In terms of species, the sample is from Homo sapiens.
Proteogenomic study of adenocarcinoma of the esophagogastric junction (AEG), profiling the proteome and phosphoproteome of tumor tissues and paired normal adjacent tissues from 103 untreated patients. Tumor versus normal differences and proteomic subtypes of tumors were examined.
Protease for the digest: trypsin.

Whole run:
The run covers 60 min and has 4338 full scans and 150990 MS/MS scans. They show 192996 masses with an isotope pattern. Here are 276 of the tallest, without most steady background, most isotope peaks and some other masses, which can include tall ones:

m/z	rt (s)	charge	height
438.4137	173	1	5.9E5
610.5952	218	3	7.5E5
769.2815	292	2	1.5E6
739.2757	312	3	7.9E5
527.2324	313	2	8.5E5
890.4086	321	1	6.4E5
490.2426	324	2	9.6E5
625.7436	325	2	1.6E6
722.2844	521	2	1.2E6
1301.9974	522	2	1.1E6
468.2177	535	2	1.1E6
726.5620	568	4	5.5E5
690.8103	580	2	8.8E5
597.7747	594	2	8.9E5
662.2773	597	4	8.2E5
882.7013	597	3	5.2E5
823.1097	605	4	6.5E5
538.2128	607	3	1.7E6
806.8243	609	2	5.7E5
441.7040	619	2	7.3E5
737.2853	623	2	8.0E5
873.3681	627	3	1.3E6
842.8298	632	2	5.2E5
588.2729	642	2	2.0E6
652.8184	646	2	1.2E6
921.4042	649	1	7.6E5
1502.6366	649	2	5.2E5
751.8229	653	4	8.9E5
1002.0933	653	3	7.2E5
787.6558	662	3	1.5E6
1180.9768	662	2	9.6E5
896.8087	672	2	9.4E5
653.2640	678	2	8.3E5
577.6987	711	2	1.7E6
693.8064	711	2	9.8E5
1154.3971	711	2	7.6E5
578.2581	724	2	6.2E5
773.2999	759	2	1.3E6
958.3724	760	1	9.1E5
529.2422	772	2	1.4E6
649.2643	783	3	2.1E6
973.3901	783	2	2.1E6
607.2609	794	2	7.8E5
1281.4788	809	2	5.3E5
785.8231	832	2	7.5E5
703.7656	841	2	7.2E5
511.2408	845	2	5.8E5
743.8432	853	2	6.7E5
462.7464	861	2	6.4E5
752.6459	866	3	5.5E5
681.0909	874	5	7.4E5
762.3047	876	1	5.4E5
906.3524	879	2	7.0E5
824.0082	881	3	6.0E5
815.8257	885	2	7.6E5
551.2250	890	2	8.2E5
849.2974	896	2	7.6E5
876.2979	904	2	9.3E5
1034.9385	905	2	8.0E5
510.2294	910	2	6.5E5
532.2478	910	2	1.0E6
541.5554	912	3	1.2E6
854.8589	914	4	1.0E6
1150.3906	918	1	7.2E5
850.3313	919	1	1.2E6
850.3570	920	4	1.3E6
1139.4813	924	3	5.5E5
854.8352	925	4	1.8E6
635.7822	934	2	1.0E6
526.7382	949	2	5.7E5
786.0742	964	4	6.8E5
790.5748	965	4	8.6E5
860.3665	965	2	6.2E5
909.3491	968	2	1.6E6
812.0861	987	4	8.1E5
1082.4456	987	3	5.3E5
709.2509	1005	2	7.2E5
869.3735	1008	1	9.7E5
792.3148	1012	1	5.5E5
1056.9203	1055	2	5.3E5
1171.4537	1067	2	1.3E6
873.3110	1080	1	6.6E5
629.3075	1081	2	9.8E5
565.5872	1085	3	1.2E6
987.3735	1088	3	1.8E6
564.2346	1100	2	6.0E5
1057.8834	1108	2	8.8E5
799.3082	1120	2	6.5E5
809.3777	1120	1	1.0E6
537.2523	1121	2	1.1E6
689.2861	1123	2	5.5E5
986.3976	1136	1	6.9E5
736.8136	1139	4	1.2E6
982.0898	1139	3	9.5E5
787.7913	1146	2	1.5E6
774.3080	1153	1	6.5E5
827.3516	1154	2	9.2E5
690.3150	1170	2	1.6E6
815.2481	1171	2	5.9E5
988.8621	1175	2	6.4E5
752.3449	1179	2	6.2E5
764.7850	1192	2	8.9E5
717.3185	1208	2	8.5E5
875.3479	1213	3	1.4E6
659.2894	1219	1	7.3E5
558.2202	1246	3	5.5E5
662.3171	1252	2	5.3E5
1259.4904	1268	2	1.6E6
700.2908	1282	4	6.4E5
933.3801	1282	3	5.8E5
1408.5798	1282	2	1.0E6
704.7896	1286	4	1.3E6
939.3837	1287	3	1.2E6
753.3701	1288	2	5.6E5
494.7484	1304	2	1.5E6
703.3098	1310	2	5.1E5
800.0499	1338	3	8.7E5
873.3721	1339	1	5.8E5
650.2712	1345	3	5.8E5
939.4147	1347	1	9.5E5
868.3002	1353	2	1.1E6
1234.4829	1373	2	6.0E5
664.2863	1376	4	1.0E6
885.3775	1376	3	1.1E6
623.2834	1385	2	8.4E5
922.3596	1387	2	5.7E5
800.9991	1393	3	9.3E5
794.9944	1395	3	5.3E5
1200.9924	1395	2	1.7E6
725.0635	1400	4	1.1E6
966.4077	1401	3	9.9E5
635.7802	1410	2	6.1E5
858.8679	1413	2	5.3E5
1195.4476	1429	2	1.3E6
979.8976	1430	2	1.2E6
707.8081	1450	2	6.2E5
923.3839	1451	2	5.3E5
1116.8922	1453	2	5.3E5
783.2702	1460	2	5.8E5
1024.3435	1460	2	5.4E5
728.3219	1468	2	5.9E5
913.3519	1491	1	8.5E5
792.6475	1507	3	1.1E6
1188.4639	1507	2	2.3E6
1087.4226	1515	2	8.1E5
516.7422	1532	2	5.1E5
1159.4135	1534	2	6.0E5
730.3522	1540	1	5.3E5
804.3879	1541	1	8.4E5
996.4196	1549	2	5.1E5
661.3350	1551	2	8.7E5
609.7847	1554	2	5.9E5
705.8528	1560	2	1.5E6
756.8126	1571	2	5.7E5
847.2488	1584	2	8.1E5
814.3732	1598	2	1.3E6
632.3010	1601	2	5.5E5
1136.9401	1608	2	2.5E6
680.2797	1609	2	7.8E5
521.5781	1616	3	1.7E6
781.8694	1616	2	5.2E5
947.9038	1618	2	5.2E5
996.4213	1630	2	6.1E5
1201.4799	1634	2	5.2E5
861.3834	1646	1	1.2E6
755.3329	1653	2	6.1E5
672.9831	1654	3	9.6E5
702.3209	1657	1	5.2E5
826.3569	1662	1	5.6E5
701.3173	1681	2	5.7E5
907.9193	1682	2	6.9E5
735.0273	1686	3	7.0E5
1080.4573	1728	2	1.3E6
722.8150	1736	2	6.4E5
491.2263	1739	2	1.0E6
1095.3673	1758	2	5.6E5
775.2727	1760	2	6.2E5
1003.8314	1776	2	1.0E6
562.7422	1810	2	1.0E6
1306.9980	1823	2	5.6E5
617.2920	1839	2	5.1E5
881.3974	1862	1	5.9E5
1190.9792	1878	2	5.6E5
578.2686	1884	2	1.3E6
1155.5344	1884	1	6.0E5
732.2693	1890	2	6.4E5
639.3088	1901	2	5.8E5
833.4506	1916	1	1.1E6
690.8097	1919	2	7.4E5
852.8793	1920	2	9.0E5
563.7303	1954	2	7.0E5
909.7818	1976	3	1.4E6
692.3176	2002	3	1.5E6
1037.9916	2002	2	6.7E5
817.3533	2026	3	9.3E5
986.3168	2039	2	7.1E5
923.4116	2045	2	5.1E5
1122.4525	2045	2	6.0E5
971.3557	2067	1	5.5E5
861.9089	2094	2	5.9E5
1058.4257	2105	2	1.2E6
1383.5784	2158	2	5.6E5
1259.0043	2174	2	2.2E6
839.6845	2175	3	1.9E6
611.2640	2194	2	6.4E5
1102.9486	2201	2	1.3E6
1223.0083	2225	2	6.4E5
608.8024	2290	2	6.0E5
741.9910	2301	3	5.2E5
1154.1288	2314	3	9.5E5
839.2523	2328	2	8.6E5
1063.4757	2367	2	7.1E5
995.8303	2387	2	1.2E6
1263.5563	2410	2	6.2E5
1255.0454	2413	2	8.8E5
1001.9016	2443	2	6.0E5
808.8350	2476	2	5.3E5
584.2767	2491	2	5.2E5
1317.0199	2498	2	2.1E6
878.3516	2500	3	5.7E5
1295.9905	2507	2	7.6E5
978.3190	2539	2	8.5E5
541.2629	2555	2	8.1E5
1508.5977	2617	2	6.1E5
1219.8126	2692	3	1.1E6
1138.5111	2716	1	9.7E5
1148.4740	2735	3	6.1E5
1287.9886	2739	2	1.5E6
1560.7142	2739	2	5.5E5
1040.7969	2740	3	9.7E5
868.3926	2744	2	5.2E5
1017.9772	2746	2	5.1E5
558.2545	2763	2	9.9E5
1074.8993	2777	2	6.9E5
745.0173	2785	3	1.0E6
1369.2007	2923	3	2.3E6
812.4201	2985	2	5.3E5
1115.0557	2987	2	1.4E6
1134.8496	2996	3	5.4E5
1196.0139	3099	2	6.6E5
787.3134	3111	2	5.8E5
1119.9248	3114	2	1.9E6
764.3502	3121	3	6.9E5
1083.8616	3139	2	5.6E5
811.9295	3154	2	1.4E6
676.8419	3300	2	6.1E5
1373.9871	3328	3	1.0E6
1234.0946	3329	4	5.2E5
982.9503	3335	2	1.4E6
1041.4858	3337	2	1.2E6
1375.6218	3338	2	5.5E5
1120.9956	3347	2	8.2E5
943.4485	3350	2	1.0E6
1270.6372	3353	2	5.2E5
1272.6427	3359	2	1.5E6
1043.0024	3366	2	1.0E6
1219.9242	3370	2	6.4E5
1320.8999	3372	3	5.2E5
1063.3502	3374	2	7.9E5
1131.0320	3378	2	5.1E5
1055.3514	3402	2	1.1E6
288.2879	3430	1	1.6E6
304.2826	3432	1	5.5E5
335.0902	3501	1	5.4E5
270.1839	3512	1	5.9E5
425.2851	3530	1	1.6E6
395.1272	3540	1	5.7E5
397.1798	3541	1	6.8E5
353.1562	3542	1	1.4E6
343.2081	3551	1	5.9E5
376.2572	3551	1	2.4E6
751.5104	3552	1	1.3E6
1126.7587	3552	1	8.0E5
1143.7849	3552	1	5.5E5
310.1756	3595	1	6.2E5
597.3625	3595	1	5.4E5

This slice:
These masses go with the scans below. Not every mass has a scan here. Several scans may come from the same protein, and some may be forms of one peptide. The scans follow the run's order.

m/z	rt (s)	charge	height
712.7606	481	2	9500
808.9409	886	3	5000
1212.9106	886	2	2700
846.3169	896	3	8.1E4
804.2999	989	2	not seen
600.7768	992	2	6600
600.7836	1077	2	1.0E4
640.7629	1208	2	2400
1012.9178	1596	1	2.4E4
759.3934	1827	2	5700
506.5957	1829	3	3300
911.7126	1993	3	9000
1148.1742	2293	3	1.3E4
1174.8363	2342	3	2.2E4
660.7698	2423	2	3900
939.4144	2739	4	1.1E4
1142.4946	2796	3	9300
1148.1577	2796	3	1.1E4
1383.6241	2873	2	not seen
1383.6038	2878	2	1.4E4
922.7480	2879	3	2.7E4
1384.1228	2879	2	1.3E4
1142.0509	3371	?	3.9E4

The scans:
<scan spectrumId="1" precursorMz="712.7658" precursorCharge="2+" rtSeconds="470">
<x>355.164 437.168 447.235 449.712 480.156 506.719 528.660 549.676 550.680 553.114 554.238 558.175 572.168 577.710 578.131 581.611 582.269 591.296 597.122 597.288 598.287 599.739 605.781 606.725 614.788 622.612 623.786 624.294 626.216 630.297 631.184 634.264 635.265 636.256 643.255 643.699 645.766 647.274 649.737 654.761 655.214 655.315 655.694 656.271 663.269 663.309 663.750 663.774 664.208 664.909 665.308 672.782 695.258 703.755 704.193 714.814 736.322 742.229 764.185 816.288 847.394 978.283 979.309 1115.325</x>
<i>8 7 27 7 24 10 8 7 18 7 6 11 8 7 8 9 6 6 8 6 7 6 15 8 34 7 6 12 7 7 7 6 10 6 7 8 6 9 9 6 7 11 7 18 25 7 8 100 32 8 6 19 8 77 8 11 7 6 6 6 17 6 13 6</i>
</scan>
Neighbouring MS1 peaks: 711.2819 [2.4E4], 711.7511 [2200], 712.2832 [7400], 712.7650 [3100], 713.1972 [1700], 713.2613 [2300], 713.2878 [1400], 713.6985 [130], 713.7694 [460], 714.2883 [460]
Peak annotations:
* 447.235 = y3
* 663.309 = y5
* 847.394 = y7
* 578.131 = b4
* 978.283 = b8
* 558.175 = b9++
* 480.156 = b4-H3PO4
* 549.676 = b9-NH3++
* 631.184 = b10-NH3++
* 663.774 = precursor-H3PO4++
* 703.755 = precursor-H2O++
Putative peptide: S(ph)RSS(ph)PSTDHYK
Probability: 0.50
Competing matches: SRS(ph)S(ph)PSTDHYK (confidence 0.30); S(ph)RS(ph)SPSTDHYK (confidence 0.10)
Positional isomers that this scan does not fully resolve.
Source protein: Protein Shroom2 (SHROOM2, Q13796)

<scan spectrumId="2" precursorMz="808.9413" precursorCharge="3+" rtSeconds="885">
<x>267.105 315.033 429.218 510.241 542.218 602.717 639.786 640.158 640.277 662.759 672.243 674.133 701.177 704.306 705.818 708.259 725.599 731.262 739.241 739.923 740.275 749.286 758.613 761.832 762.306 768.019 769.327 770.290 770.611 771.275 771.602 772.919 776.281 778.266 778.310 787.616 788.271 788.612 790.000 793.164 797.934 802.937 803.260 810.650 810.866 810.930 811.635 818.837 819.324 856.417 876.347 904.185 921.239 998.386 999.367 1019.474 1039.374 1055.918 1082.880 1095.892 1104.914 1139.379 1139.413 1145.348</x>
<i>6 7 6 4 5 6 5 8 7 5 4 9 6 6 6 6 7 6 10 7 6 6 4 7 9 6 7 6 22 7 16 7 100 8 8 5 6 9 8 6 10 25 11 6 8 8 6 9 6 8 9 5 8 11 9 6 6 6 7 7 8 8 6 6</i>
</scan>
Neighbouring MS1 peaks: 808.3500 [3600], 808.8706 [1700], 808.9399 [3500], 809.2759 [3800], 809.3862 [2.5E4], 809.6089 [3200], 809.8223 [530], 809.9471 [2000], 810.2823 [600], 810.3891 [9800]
Peak annotations:
* 856.417 = y7
* 1019.474 = y8
* 510.241 = y8++
* 818.837 = y13++
* 876.347 = y14++
* 998.386 = y16++
* 1139.379 = y18++
* 315.033 = b2
* 674.133 = b5
* 904.185 = b7
* 921.239 = b8-H3PO4
* 776.281 = precursor-H3PO4+++
* 802.937 = precursor-H2O+++
* 803.260 = precursor-NH3+++
Putative peptide: M(ox)S(ph)DDEDDDEEEYGKEEHEK
Probability: 0.90
Source protein: Transcription elongation factor SPT6 (SUPT6H, Q7KZ85)

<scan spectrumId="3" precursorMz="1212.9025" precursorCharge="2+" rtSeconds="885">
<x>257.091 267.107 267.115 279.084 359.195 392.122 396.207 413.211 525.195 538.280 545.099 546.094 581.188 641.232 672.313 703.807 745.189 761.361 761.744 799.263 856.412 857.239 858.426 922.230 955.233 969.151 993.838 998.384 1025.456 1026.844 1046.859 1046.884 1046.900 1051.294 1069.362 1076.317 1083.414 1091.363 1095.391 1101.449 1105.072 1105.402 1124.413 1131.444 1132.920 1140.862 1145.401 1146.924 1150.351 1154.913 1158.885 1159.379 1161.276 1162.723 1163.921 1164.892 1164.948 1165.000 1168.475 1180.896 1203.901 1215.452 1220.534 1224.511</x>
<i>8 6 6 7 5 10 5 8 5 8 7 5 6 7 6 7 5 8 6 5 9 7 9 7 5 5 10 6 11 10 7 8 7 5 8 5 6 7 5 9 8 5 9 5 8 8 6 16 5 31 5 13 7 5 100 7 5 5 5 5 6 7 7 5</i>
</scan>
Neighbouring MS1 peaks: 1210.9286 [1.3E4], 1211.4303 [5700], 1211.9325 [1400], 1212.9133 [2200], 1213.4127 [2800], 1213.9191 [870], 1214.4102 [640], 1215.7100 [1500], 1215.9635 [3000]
Peak annotations:
* 413.211 = y3
* 856.412 = y7
* 703.807 = y11++
* 998.384 = y16++
* 545.099 = b4
* 1046.884 = y17-H2O++
* 1163.921 = precursor-H3PO4++
* 1203.901 = precursor-H2O++
* 525.195 = internal-EEHE
Putative peptide: M(ox)S(ph)DDEDDDEEEYGKEEHEK
Probability: 0.85
Source protein: Transcription elongation factor SPT6 (SUPT6H, Q7KZ85)

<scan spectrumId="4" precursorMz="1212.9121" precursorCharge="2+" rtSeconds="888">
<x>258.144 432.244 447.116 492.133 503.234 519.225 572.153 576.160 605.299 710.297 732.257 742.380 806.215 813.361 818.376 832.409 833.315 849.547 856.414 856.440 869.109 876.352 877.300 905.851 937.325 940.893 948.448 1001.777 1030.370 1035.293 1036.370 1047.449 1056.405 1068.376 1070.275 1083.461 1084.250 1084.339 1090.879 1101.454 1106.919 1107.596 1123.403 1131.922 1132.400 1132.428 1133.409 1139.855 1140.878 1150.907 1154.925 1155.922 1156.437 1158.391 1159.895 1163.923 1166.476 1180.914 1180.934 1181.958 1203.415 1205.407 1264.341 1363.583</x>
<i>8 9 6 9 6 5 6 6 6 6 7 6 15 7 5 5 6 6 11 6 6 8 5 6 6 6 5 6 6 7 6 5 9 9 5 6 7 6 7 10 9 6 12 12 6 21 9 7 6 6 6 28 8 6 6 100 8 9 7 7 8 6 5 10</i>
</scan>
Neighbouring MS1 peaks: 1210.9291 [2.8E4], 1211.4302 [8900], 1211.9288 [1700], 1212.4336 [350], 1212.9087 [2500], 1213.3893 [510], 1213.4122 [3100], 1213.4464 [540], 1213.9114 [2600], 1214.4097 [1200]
Peak annotations:
* 856.414 = y7
* 876.352 = y14++
* 1139.855 = b18++
* 258.144 = y2-H2O
* 447.116 = b4-H3PO4
* 576.160 = b5-H3PO4
* 806.215 = b7-H3PO4
* 1090.879 = b18-H3PO4++
* 1163.923 = precursor-H3PO4++
* 1180.914 = precursor-CH4SO++
Putative peptide: M(ox)S(ph)DDEDDDEEEYGKEEHEK
Probability: 0.85
Source protein: Transcription elongation factor SPT6 (SUPT6H, Q7KZ85)

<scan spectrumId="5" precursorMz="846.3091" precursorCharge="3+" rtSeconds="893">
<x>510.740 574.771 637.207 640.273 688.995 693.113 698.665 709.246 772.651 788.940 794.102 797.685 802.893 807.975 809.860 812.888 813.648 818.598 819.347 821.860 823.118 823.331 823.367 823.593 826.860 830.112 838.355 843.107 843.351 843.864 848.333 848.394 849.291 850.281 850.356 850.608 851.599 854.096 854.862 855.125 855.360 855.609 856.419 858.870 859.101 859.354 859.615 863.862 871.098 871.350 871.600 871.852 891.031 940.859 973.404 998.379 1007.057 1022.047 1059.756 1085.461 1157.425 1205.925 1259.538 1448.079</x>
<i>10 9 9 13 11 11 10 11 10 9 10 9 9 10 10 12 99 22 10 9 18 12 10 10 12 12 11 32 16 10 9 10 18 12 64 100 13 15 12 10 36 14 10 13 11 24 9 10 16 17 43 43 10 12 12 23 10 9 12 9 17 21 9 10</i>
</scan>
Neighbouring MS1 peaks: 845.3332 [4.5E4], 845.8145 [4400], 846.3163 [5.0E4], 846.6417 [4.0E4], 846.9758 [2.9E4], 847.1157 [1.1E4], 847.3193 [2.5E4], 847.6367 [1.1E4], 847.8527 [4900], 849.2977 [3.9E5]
Peak annotations:
* 856.419 = y7
* 574.771 = y9++
* 940.859 = y15++
* 998.379 = y16++
* 1259.538 = y10-H2O
* 813.648 = precursor-H3PO4+++
Putative peptide: KMS(ph)DDEDDDEEEYGKEEHEK
Probability: 0.60
Source protein: Transcription elongation factor SPT6 (SUPT6H, Q7KZ85), if the peptide is right

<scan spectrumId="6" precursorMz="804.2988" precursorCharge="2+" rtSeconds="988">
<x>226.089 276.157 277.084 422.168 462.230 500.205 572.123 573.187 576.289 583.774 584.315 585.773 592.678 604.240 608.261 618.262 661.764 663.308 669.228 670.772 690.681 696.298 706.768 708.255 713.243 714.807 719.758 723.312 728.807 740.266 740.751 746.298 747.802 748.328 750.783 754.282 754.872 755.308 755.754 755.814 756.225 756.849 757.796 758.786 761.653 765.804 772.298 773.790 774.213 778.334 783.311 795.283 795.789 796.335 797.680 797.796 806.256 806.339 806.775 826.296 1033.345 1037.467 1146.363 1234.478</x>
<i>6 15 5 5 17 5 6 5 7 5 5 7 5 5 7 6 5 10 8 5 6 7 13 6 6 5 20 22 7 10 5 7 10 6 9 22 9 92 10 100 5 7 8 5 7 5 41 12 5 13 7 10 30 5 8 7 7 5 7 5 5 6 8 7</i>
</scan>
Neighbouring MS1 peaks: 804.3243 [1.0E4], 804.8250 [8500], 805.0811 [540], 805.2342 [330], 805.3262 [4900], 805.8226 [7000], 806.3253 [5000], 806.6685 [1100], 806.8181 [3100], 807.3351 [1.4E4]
Peak annotations:
* 276.157 = y2
* 462.230 = y3
* 576.289 = y4
* 663.308 = y5
* 778.334 = y6
* 740.266 = y11++
* 1146.363 = b9
* 708.255 = y11-CH4SO++
* 1234.478 = b10-H3PO4
* 755.308 = precursor-H3PO4++
* 772.298 = precursor-CH4SO++
* 795.283 = precursor-H2O++
* 795.789 = precursor-NH3++
* 755.814 = precursor-H3PO4++ 13C
Putative peptide: KM(ox)ES(ph)EEDSNWEK
Probability: 0.99
Source protein: Golgi phosphoprotein 3-like (GOLPH3L, Q9H4A5)

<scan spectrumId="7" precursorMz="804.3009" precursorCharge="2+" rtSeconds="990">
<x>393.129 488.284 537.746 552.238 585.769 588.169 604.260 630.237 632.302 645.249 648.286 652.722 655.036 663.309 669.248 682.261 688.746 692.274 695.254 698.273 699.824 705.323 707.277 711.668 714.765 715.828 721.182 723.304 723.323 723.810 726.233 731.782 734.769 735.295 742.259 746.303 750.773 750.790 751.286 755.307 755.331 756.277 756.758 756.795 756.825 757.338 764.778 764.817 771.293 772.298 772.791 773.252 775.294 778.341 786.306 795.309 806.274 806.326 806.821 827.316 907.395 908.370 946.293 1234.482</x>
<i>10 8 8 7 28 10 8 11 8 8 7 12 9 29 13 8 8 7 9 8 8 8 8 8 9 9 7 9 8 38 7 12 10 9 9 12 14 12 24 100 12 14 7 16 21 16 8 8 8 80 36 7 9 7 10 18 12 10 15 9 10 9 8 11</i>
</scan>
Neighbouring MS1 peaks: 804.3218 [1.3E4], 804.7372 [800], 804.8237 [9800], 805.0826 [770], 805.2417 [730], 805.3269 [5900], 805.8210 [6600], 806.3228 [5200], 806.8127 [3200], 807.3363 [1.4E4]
Peak annotations:
* 663.309 = y5
* 778.341 = y6
* 907.395 = y7
* 1234.482 = b10-H3PO4
* 682.261 = b11-H3PO4++
* 755.307 = precursor-H3PO4++
* 772.298 = precursor-CH4SO++
* 795.309 = precursor-H2O++
Putative peptide: KM(ox)ES(ph)EEDSNWEK
Probability: 0.90
Source protein: Golgi phosphoprotein 3-like (GOLPH3L, Q9H4A5)

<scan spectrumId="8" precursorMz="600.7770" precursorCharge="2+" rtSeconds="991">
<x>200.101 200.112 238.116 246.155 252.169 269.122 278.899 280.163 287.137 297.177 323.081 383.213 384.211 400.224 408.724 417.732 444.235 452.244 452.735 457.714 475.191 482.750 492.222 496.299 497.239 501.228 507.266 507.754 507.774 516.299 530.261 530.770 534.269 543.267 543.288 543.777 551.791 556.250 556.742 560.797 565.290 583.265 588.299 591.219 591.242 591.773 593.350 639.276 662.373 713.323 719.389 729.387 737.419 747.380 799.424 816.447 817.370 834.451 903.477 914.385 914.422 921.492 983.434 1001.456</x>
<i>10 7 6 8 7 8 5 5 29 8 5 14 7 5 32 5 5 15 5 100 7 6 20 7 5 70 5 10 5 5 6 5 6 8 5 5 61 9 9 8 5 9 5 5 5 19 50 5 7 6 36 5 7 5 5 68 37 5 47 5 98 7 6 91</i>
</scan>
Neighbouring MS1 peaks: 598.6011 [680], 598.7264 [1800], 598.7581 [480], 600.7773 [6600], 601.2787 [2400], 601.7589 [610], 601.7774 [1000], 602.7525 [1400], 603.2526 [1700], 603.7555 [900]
Peak annotations:
* 246.155 = y2
* 383.213 = y3
* 496.299 = y4
* 593.350 = y5
* 297.177 = y5++
* 817.370 = y7
* 914.422 = y8
* 457.714 = y8++
* 1001.456 = y9
* 501.228 = y9++
* 200.101 = b2
* 287.137 = b3
* 662.373 = y6-H3PO4
* 719.389 = y7-H3PO4
* 816.447 = y8-H3PO4
* 408.724 = y8-H3PO4++
* 903.477 = y9-H3PO4
* 983.434 = y9-H2O
* 452.244 = y9-H3PO4++
* 492.222 = y9-H2O++
* 556.250 = y10-H2O++
* 556.742 = y10-NH3++
* 269.122 = b3-H2O
* 551.791 = precursor-H3PO4++
* 591.773 = precursor-H2O++
Putative peptide: AQSPGS(ph)PLHAR
Probability: 0.99
Source protein: Protein Shroom2 (SHROOM2, Q13796)

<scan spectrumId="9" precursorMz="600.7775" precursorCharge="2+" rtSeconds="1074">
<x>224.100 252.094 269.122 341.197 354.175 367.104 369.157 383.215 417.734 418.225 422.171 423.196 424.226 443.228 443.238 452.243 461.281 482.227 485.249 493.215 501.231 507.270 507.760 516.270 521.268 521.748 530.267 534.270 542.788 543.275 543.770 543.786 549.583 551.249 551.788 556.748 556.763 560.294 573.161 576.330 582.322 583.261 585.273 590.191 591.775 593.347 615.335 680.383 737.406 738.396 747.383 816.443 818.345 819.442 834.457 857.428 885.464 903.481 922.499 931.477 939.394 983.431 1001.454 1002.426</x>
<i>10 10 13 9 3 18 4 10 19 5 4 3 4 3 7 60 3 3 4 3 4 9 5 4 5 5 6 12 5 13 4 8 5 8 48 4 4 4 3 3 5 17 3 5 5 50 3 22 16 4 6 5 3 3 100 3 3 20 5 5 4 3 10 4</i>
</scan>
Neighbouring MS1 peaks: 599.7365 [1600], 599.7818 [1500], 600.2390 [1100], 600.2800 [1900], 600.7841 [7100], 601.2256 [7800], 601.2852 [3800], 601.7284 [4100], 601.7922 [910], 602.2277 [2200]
Same precursor as scan 8. A modification may sit on another residue here, which would move the fragments between the two sites. Recurring here: scan 8's y3, y5, y9 and y9++.
Peak annotations:
* 383.215 = y3
* 593.347 = y5
* 680.383 = y6
* 737.406 = y7
* 834.457 = y8
* 417.734 = y8++
* 1001.454 = y9
* 501.231 = y9++
* 367.104 = b3
* 818.345 = b8
* 576.330 = y5-NH3
* 816.443 = y8-H2O
* 903.481 = y9-H3PO4
* 452.243 = y9-H3PO4++
* 516.270 = y10-H3PO4++
* 556.748 = y10-NH3++
* 269.122 = b3-H3PO4
* 423.196 = b5-H3PO4
* 590.191 = b6-H2O
* 857.428 = b9-H3PO4
* 551.788 = precursor-H3PO4++
* 591.775 = precursor-H2O++
Putative peptide: AQS(ph)PGSPLHAR
Probability: 0.99
Source protein: Protein Shroom2 (SHROOM2, Q13796)

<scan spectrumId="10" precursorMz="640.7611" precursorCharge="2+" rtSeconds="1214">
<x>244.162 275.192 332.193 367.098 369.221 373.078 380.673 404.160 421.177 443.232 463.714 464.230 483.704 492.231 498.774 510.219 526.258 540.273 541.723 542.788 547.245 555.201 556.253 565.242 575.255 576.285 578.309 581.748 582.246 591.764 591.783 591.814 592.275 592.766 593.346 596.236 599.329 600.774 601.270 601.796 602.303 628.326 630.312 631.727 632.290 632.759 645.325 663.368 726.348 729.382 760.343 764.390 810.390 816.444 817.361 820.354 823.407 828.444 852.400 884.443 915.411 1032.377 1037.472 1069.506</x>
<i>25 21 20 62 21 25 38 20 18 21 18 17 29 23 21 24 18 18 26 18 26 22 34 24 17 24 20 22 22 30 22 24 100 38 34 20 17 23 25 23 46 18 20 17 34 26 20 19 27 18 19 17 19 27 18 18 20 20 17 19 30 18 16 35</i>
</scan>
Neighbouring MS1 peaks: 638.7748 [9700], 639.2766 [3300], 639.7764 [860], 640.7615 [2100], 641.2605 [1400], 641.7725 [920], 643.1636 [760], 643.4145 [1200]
Against scan 9, the neutral mass is about 79.97 Da heavier. Recurring here: that scan's b3 and y5. Moved by the same mass: scan 9's y6 to 760.343, y7 to 817.361.
Peak annotations:
* 593.346 = y5
* 760.343 = y6
* 380.673 = y6++
* 817.361 = y7
* 367.098 = b3
* 816.444 = y8-H3PO4
* 556.253 = y10-H3PO4++
* 596.236 = y10-H2O++
* 591.764 = precursor-H3PO4++
Putative peptide: AQS(ph)PGS(ph)PLHAR
Probability: 0.99
Source protein: Protein Shroom2 (SHROOM2, Q13796)

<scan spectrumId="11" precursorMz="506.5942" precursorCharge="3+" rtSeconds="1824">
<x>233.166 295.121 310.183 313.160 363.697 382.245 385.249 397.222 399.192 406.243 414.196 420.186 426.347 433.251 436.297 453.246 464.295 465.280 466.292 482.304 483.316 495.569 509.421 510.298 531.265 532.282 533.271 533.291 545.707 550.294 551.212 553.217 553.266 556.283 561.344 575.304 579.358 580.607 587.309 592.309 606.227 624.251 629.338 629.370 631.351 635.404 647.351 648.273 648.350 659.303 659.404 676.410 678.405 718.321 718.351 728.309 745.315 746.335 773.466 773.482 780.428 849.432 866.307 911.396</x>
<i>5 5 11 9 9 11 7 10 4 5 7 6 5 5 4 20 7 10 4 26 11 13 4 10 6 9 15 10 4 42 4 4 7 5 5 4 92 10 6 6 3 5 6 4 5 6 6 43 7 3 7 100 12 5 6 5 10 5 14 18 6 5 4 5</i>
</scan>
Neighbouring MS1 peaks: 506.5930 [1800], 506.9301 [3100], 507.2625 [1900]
Peak annotations:
* 385.249 = y3
* 482.304 = y4
* 579.358 = y5
* 676.410 = y6
* 773.466 = y7
* 551.212 = b5
* 648.273 = b6
* 745.315 = b7
* 464.295 = y4-H2O
* 465.280 = y4-NH3
* 453.246 = b5-H3PO4
* 550.294 = b6-H3PO4
* 647.351 = b7-H3PO4
* 728.309 = b7-NH3
Putative peptide: KAPS(ph)SPPPPPPPLR
Probability: 0.50
Competing matches: KAPSS(ph)PPPPPPPLR (confidence 0.45)
Positional isomers that this scan does not fully resolve.
Source protein: Protein Shroom2 (SHROOM2, Q13796)

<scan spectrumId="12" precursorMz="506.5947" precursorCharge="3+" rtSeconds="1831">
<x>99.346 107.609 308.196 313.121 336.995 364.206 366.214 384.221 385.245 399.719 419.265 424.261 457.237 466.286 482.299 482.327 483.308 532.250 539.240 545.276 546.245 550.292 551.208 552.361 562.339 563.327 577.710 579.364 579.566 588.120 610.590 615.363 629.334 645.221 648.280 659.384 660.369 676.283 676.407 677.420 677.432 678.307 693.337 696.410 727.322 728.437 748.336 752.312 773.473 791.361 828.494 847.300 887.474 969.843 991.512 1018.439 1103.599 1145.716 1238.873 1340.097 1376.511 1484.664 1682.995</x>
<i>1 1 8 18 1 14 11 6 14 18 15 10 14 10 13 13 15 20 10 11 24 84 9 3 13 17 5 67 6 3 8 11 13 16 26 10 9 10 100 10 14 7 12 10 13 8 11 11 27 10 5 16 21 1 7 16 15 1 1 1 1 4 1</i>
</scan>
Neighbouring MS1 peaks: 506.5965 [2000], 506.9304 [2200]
Peak annotations:
* 482.299 = y4
* 579.364 = y5
* 676.407 = y6
* 773.473 = y7
* 384.221 = b4
* 648.280 = b6
* 562.339 = y5-NH3
* 659.384 = y6-NH3
* 366.214 = b4-H2O
* 550.292 = b6-H3PO4
* 727.322 = b7-H2O
* 308.196 = internal-PPL
Putative peptide: KAPSS(ph)PPPPPPPLR
Probability: 0.85
Competing matches: KAPS(ph)SPPPPPPPLR (confidence 0.05)
Positional isomers that this scan does not fully resolve.
Source protein: Protein Shroom2 (SHROOM2, Q13796)

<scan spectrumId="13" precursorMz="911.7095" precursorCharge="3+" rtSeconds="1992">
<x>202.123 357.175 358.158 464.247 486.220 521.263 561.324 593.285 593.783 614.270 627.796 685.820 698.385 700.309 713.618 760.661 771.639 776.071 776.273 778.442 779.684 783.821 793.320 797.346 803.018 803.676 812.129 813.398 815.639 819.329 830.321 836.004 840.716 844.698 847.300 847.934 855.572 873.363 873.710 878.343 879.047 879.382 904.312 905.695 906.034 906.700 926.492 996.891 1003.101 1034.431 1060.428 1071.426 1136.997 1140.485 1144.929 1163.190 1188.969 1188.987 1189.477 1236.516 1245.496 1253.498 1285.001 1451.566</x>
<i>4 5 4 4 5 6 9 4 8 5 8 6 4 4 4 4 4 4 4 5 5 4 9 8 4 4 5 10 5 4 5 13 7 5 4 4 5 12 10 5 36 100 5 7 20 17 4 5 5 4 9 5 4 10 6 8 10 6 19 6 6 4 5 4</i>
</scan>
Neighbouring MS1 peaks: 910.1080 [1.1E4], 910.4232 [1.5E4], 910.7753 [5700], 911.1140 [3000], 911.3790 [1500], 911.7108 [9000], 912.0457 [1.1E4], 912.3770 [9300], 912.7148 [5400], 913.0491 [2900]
Peak annotations:
* 561.324 = y5
* 698.385 = y6
* 813.398 = y7
* 926.492 = y8
* 521.263 = y9++
* 593.285 = y11++
* 1060.428 = y18++
* 1188.969 = y20++
* 873.363 = y22+++
* 357.175 = b3
* 486.220 = b4
* 614.270 = b5
* 904.312 = b15++
* 627.796 = y12-H3PO4++
* 1285.001 = b22-H2O++
* 879.047 = precursor-H3PO4+++
* 905.695 = precursor-H2O+++
* 906.034 = precursor-NH3+++
* 879.382 = precursor-H3PO4+++ 13C
* 1189.477 = y20++ 13C
Putative peptide: DLQEQQEHEEDS(ph)GSDLDHDLSVK
Probability: 0.65
Competing matches: DLQEQQEHEEDSGS(ph)DLDHDLSVK (confidence 0.20)
Positional isomers that this scan does not fully resolve.
Source protein: Protein Shroom2 (SHROOM2, Q13796)

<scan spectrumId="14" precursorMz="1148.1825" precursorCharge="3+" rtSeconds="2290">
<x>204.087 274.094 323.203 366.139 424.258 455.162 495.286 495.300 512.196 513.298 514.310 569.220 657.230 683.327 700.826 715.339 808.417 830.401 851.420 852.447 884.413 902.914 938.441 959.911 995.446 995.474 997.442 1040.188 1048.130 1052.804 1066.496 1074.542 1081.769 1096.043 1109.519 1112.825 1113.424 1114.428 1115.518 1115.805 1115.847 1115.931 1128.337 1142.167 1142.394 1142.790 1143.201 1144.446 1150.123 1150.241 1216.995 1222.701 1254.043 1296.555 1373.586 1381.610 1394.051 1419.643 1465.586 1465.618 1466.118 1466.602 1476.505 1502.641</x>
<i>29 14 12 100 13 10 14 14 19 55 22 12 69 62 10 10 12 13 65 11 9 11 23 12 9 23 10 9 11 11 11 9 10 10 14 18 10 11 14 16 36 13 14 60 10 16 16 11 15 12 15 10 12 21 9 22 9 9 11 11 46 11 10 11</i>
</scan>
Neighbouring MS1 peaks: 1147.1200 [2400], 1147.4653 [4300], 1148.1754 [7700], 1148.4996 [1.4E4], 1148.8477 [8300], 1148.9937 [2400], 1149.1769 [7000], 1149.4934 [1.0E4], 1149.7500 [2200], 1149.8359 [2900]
Peak annotations:
* 683.327 = y6
* 851.420 = y8
* 938.441 = y9
* 995.474 = y10
* 1066.496 = y11
* 1216.995 = y22++
* 1465.618 = y28++
* 513.298 = b5
* 959.911 = b18++
* 1296.555 = b25++
* 1419.643 = y14-H2O
* 1502.641 = y30-H3PO4++
* 323.203 = b3-H2O
* 424.258 = b4-H2O
* 495.286 = b5-H2O
* 808.417 = b9-NH3
* 1115.518 = precursor-H3PO4+++
* 1142.167 = precursor-H2O+++
* 1115.847 = precursor-H3PO4+++ 13C
Putative peptide: QVLTAPGSAGQPRS(ph)EDEDSLEEAGSPAPGPC(cam)PR
Probability: 0.70
Competing matches: QVLTAPGSAGQPRSEDEDS(ph)LEEAGSPAPGPC(cam)PR (confidence 0.15)
Positional isomers that this scan does not fully resolve.
Source protein: Kelch domain-containing protein 4 (KLHDC4, Q8TBB5)

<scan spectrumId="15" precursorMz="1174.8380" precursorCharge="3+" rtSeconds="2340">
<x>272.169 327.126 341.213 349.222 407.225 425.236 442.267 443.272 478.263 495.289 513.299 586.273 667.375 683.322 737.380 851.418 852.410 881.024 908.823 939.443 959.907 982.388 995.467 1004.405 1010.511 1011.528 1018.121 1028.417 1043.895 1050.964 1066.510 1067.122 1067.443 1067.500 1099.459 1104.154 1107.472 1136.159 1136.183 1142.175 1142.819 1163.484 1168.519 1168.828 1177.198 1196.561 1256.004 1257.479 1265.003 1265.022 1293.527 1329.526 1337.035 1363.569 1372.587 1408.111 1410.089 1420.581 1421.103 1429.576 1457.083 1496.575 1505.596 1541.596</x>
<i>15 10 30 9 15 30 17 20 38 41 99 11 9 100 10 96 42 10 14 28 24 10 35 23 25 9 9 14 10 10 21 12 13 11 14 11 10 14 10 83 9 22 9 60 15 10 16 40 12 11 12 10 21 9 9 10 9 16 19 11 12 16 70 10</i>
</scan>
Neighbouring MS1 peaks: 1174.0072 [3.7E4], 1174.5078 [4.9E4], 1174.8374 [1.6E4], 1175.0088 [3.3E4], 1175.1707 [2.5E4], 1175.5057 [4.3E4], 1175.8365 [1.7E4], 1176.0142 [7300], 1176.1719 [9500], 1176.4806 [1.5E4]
Peak annotations:
* 272.169 = y2
* 586.273 = y5
* 683.322 = y6
* 851.418 = y8
* 995.467 = y10
* 1066.510 = y11
* 982.388 = y18++
* 1457.083 = y27++
* 1505.596 = y28++
* 341.213 = b3
* 442.267 = b4
* 513.299 = b5
* 667.375 = b7
* 1010.511 = b11
* 959.907 = b18++
* 1420.581 = b27++
* 1496.575 = y28-H2O++
* 425.236 = b4-NH3
* 495.289 = b5-H2O
* 737.380 = b8-NH3
* 1050.964 = b20-H3PO4++
* 1256.004 = b23-NH3++
* 1142.175 = precursor-H3PO4+++
* 1168.828 = precursor-H2O+++
Putative peptide: QVLTAPGSAGQPRS(ph)EDEDS(ph)LEEAGSPAPGPC(cam)PR
Probability: 0.70
Competing matches: QVLTAPGS(ph)AGQPRSEDEDS(ph)LEEAGSPAPGPC(cam)PR (confidence 0.15)
Positional isomers that this scan does not fully resolve.
Source protein: Kelch domain-containing protein 4 (KLHDC4, Q8TBB5)

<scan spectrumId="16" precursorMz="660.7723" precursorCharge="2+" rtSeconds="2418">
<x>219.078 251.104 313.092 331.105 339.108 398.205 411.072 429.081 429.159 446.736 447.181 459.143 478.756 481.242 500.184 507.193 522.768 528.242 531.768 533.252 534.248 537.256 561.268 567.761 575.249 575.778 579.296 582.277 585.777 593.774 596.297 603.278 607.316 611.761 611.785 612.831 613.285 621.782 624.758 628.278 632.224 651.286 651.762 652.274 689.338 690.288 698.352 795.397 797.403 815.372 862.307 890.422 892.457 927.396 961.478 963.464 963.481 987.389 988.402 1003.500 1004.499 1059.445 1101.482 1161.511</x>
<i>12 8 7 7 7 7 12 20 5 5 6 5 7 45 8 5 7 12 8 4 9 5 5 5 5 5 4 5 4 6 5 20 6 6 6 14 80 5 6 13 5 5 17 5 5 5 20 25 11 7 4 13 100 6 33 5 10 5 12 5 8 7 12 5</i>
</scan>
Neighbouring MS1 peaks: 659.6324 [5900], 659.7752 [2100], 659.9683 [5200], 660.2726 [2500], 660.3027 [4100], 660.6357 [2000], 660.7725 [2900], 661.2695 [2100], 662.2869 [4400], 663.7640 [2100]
Peak annotations:
* 528.242 = y4
* 698.352 = y6
* 795.397 = y7
* 398.205 = y7++
* 892.457 = y8
* 446.736 = y8++
* 1059.445 = y9
* 429.081 = b3
* 961.478 = y9-H3PO4
* 481.242 = y9-H3PO4++
* 531.768 = y10-H3PO4++
* 331.105 = b3-H3PO4
* 411.072 = b3-H2O
* 862.307 = b8-H2O
* 611.785 = precursor-H3PO4++
* 651.762 = precursor-H2O++
Putative peptide: C(cam)TS(ph)PPGLSYMK
Probability: 0.98
Source protein: Protein Shroom2 (SHROOM2, Q13796)

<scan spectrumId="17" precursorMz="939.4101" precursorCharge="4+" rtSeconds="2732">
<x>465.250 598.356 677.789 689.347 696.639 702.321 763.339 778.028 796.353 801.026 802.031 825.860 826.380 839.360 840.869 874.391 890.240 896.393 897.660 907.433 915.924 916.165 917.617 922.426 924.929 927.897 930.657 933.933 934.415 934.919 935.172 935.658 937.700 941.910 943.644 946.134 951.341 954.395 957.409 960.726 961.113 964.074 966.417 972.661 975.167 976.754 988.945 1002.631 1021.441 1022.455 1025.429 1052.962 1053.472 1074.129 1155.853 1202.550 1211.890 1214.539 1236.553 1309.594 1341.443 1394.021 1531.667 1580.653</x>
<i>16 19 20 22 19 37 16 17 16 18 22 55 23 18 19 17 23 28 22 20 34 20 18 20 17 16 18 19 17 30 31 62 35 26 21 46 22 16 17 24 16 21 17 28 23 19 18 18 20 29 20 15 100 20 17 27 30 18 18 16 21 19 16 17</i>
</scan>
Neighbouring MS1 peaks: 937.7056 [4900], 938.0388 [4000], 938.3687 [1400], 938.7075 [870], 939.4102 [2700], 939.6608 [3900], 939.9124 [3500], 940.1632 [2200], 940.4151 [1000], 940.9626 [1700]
Peak annotations:
* 763.339 = y6
* 677.789 = y11++
* 825.860 = y15++
* 839.360 = b15++
* 1052.962 = b19++
* 801.026 = b23+++
* 933.933 = y18-H3PO4++
* 934.919 = precursor-H2O++++
* 935.172 = precursor-H2O++++ 13C
Putative peptide: HPPLYSDHSPLC(cam)ADSLGQEPGAASFQNDS(ph)PPQVR
Probability: 0.55
Source protein: Protein Shroom2 (SHROOM2, Q13796), if the peptide is right

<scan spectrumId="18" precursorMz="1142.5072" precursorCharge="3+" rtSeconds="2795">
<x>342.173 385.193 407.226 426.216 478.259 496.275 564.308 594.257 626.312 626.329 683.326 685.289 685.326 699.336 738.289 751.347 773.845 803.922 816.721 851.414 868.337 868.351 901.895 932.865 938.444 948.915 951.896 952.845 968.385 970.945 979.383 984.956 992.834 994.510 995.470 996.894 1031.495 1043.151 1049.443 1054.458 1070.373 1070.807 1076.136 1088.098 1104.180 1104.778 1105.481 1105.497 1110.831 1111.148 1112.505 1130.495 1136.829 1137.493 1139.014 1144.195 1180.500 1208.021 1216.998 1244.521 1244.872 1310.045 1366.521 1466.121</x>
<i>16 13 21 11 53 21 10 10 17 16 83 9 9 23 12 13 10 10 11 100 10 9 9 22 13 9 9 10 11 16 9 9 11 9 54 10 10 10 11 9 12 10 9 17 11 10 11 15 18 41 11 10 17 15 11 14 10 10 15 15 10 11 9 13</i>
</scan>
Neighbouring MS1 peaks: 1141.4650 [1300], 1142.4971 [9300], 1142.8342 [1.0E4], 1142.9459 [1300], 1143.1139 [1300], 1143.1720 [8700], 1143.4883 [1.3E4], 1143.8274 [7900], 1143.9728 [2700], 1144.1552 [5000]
Peak annotations:
* 683.326 = y6
* 342.173 = y6++
* 851.414 = y8
* 426.216 = y8++
* 938.444 = y9
* 995.470 = y10
* 1216.998 = y22++
* 1105.481 = y32+++
* 496.275 = b5
* 1180.500 = b22++
* 1244.521 = b24++
* 407.226 = b4-H2O
* 478.259 = b5-H2O
* 1136.829 = precursor-NH3+++
Putative peptide: (pyro)-QVLTAPGSAGQPRS(ph)EDEDSLEEAGSPAPGPC(cam)PR
Probability: 0.25
Competing matches: (pyro)-QVLTAPGSAGQPRSEDEDS(ph)LEEAGSPAPGPC(cam)PR (confidence 0.20); (pyro)-QVLTAPGS(ph)AGQPRSEDEDSLEEAGSPAPGPC(cam)PR (confidence 0.10)
Positional isomers that this scan does not fully resolve.
Source protein: Kelch domain-containing protein 4 (KLHDC4, Q8TBB5), if the peptide is right

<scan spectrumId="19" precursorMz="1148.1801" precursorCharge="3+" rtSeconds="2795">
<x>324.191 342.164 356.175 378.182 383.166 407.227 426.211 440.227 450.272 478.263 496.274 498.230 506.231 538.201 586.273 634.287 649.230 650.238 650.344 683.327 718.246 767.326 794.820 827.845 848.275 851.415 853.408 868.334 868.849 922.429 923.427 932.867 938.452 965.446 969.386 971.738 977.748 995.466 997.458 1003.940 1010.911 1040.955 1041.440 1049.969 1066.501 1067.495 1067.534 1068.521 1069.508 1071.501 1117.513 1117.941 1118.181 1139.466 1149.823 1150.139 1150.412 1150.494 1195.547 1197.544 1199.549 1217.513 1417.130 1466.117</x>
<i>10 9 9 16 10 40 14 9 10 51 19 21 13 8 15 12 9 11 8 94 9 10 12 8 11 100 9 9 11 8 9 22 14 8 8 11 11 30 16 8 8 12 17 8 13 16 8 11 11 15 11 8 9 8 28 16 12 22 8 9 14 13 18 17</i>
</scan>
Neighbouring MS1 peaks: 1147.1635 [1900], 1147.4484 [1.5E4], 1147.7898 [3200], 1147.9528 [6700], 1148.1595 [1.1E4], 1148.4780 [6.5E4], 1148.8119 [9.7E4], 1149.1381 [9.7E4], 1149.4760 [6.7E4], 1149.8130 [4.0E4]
Peak annotations:
* 586.273 = y5
* 683.327 = y6
* 342.164 = y6++
* 851.415 = y8
* 426.211 = y8++
* 938.452 = y9
* 995.466 = y10
* 1066.501 = y11
* 1195.547 = y12
* 1041.440 = y20-H2O++
* 324.191 = b3-NH3
* 496.274 = b5-NH3
* 650.344 = b7-NH3
* 853.408 = b17-H3PO4++
* 1067.495 = y11 13C
Putative peptide: QVLTAPGS(ph)AGQPRSEDEDSLEEAGSPAPGPC(cam)PR
Probability: 0.45
Competing matches: QVLTAPGSAGQPRS(ph)EDEDSLEEAGSPAPGPC(cam)PR (confidence 0.30); QVLTAPGSAGQPRSEDEDS(ph)LEEAGSPAPGPC(cam)PR (confidence 0.10)
Positional isomers that this scan does not fully resolve.
Source protein: Kelch domain-containing protein 4 (KLHDC4, Q8TBB5)

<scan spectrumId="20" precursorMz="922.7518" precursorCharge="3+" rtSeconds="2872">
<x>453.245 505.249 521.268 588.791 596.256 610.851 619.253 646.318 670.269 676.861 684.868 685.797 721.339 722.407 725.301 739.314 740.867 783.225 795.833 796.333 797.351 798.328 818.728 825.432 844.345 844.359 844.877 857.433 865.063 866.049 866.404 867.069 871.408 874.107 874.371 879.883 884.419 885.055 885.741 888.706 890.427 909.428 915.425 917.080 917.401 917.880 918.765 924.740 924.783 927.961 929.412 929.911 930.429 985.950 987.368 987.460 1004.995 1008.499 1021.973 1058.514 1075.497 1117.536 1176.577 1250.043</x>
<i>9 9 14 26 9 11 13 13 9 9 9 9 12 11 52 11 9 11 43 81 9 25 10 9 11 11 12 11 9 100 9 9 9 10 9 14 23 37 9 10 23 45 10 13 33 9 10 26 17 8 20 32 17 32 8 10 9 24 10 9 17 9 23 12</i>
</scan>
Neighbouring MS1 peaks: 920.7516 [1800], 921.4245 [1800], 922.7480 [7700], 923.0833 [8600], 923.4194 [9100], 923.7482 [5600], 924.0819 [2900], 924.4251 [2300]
Peak annotations:
* 596.256 = y4
* 725.301 = y5
* 796.333 = y6
* 909.428 = y7
* 1008.499 = y8
* 1176.577 = y10
* 588.791 = y10++
* 1250.043 = y22++
* 866.049 = y23+++
* 885.055 = y24+++
* 619.253 = b6
* 874.371 = b9
* 795.833 = b15++
* 844.359 = b16++
* 879.883 = b17++
* 929.412 = b18++
* 985.950 = b19++
* 521.268 = b6-H3PO4
* 917.080 = precursor-NH3+++
* 929.911 = b18++ 13C
Putative peptide: IGPPSS(ph)PSATDKEENPAVLAENC(cam)FR
Probability: 0.65
Competing matches: IGPPS(ph)SPSATDKEENPAVLAENC(cam)FR (confidence 0.10); IGPPSSPS(ph)ATDKEENPAVLAENC(cam)FR (confidence 0.05)
Positional isomers that this scan does not fully resolve.
Source protein: Protein EFR3 homolog A (EFR3A, Q14156)

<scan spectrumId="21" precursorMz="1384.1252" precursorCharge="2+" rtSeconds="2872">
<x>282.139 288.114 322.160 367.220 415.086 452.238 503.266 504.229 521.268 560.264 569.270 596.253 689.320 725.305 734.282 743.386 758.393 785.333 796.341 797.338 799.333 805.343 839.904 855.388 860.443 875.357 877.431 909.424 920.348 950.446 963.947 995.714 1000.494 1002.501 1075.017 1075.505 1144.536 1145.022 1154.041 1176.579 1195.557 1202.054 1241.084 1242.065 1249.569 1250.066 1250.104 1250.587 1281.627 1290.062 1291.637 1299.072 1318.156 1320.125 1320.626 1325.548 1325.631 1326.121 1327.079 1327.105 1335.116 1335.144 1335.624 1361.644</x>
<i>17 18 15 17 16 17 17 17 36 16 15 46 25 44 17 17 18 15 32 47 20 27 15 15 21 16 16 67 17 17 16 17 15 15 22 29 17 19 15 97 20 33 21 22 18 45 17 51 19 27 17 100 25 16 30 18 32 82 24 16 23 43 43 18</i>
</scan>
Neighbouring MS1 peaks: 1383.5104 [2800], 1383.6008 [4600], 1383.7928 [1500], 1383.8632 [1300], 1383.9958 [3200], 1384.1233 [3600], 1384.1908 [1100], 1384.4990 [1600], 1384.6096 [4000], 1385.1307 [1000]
Peak annotations:
* 596.253 = y4
* 725.305 = y5
* 796.341 = y6
* 909.424 = y7
* 1176.579 = y10
* 1250.066 = y22++
* 1327.079 = y24++
* 1249.569 = y23-H3PO4++
* 1290.062 = y23-NH3++
* 521.268 = b6-H3PO4
* 785.333 = b8-H2O
* 877.431 = b10-H3PO4
* 797.338 = y6 13C
Putative peptide: IGPPSS(ph)PSATDKEENPAVLAENC(cam)FR as its M+1 isotope
Probability: 0.40
Competing matches: IGPPS(ph)SPSATDKEENPAVLAENC(cam)FR as its M+1 isotope (confidence 0.20); IGPPSSPSAT(ph)DKEENPAVLAENC(cam)FR as its M+1 isotope (confidence 0.15); IGPPSSPS(ph)ATDKEENPAVLAENC(cam)FR as its M+1 isotope (confidence 0.10)
Positional isomers that this scan does not fully resolve.
Source protein: Protein EFR3 homolog A (EFR3A, Q14156)

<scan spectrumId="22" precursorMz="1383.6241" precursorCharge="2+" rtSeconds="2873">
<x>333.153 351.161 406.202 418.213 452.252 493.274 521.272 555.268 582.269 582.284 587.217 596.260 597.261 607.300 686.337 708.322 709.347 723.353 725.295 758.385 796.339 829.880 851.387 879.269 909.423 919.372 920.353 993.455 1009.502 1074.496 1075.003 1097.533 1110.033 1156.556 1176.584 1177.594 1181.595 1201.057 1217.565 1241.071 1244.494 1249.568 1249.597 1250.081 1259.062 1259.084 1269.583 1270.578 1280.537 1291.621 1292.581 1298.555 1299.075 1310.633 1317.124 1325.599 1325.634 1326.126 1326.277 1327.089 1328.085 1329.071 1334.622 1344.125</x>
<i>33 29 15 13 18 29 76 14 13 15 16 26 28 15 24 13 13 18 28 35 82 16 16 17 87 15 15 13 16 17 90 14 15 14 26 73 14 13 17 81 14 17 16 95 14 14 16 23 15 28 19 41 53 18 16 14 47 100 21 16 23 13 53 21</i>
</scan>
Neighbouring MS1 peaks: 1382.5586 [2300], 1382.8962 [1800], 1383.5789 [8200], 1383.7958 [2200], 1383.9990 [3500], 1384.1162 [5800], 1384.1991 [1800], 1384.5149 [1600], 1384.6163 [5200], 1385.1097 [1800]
Peak annotations:
* 596.260 = y4
* 725.295 = y5
* 796.339 = y6
* 909.423 = y7
* 1176.584 = y10
* 1074.496 = y19++
* 1298.555 = y23++
* 1327.089 = y24++
* 452.252 = b5
* 1201.057 = y22-H3PO4++
* 521.272 = b6-H3PO4
* 1249.597 = b13-H3PO4
* 1334.622 = precursor-H3PO4++
Putative peptide: IGPPSS(ph)PSATDKEENPAVLAENC(cam)FR
Probability: 0.80
Competing matches: IGPPS(ph)SPSATDKEENPAVLAENC(cam)FR (confidence 0.05)
Positional isomers that this scan does not fully resolve.
Source protein: Protein EFR3 homolog A (EFR3A, Q14156)

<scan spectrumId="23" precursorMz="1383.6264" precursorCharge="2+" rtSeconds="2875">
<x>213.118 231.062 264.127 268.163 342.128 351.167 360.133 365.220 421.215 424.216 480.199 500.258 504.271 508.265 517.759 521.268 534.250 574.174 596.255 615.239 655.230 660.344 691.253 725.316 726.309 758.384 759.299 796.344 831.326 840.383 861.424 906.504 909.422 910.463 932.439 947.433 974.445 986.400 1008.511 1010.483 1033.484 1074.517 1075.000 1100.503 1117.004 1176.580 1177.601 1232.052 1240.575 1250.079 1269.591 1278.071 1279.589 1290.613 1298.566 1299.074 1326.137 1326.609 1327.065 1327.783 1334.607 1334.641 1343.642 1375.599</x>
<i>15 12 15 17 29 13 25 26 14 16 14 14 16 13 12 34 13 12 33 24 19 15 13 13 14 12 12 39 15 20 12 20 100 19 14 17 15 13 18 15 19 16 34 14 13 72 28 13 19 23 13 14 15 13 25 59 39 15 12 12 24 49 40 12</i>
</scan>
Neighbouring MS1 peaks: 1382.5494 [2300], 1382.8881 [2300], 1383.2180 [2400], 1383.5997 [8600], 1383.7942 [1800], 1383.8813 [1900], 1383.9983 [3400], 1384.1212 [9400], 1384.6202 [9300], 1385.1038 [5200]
Peak annotations:
* 596.255 = y4
* 725.316 = y5
* 796.344 = y6
* 909.422 = y7
* 1008.511 = y8
* 1176.580 = y10
* 1290.613 = y11
* 1074.517 = y19++
* 1298.566 = y23++
* 1327.065 = y24++
* 268.163 = b3
* 365.220 = b4
* 1278.071 = y24-H3PO4++
* 521.268 = b6-H3PO4
* 1334.641 = precursor-H3PO4++
* 1299.074 = y23++ 13C
Putative peptide: IGPPSS(ph)PSATDKEENPAVLAENC(cam)FR
Probability: 0.65
Competing matches: IGPPS(ph)SPSATDKEENPAVLAENC(cam)FR (confidence 0.20); IGPPSSPS(ph)ATDKEENPAVLAENC(cam)FR (confidence 0.10); IGPPSSPSAT(ph)DKEENPAVLAENC(cam)FR (confidence 0.05)
Positional isomers that this scan does not fully resolve.
Source protein: Protein EFR3 homolog A (EFR3A, Q14156)

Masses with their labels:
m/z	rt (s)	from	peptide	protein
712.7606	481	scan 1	S(ph)RSS(ph)PSTDHYK (site uncertain)	SHROOM2
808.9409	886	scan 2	M(ox)S(ph)DDEDDDEEEYGKEEHEK	SUPT6H
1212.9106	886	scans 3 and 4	M(ox)S(ph)DDEDDDEEEYGKEEHEK	SUPT6H
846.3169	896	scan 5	KMS(ph)DDEDDDEEEYGKEEHEK (uncertain)	SUPT6H, if the peptide is right
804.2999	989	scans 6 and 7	KM(ox)ES(ph)EEDSNWEK	GOLPH3L
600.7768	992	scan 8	AQSPGS(ph)PLHAR	SHROOM2
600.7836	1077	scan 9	AQS(ph)PGSPLHAR	SHROOM2
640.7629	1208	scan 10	AQS(ph)PGS(ph)PLHAR	SHROOM2
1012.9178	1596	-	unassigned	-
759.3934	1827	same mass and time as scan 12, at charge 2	KAPSS(ph)PPPPPPPLR (site uncertain)	SHROOM2
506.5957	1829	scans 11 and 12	KAPSS(ph)PPPPPPPLR (site uncertain)	SHROOM2
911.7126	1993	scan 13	DLQEQQEHEEDS(ph)GSDLDHDLSVK (site uncertain)	SHROOM2
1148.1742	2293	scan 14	QVLTAPGSAGQPRS(ph)EDEDSLEEAGSPAPGPC(cam)PR (site uncertain)	KLHDC4
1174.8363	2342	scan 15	QVLTAPGSAGQPRS(ph)EDEDS(ph)LEEAGSPAPGPC(cam)PR (site uncertain)	KLHDC4
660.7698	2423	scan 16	C(cam)TS(ph)PPGLSYMK	SHROOM2
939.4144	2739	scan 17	HPPLYSDHSPLC(cam)ADSLGQEPGAASFQNDS(ph)PPQVR (uncertain)	SHROOM2, if the peptide is right
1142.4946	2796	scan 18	(pyro)-QVLTAPGSAGQPRS(ph)EDEDSLEEAGSPAPGPC(cam)PR (only a guess)	KLHDC4, if the peptide is right
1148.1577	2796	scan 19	QVLTAPGS(ph)AGQPRSEDEDSLEEAGSPAPGPC(cam)PR (site uncertain)	KLHDC4
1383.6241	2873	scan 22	IGPPSS(ph)PSATDKEENPAVLAENC(cam)FR (site uncertain)	EFR3A
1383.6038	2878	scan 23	IGPPSS(ph)PSATDKEENPAVLAENC(cam)FR (site uncertain)	EFR3A
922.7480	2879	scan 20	IGPPSS(ph)PSATDKEENPAVLAENC(cam)FR (site uncertain)	EFR3A
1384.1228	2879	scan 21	IGPPSS(ph)PSATDKEENPAVLAENC(cam)FR as its M+1 isotope (site uncertain)	EFR3A
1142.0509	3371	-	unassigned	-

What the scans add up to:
- Scans 1, 8, 9, 10, 11, 12, 13 and 16: 5 peptides of Protein Shroom2 (SHROOM2, Q13796). These scans cover residues 309-322, 919-929, 1034-1044, 1295-1305 and 1414-1436 of its 1616 residues. Scan 17 may belong here too.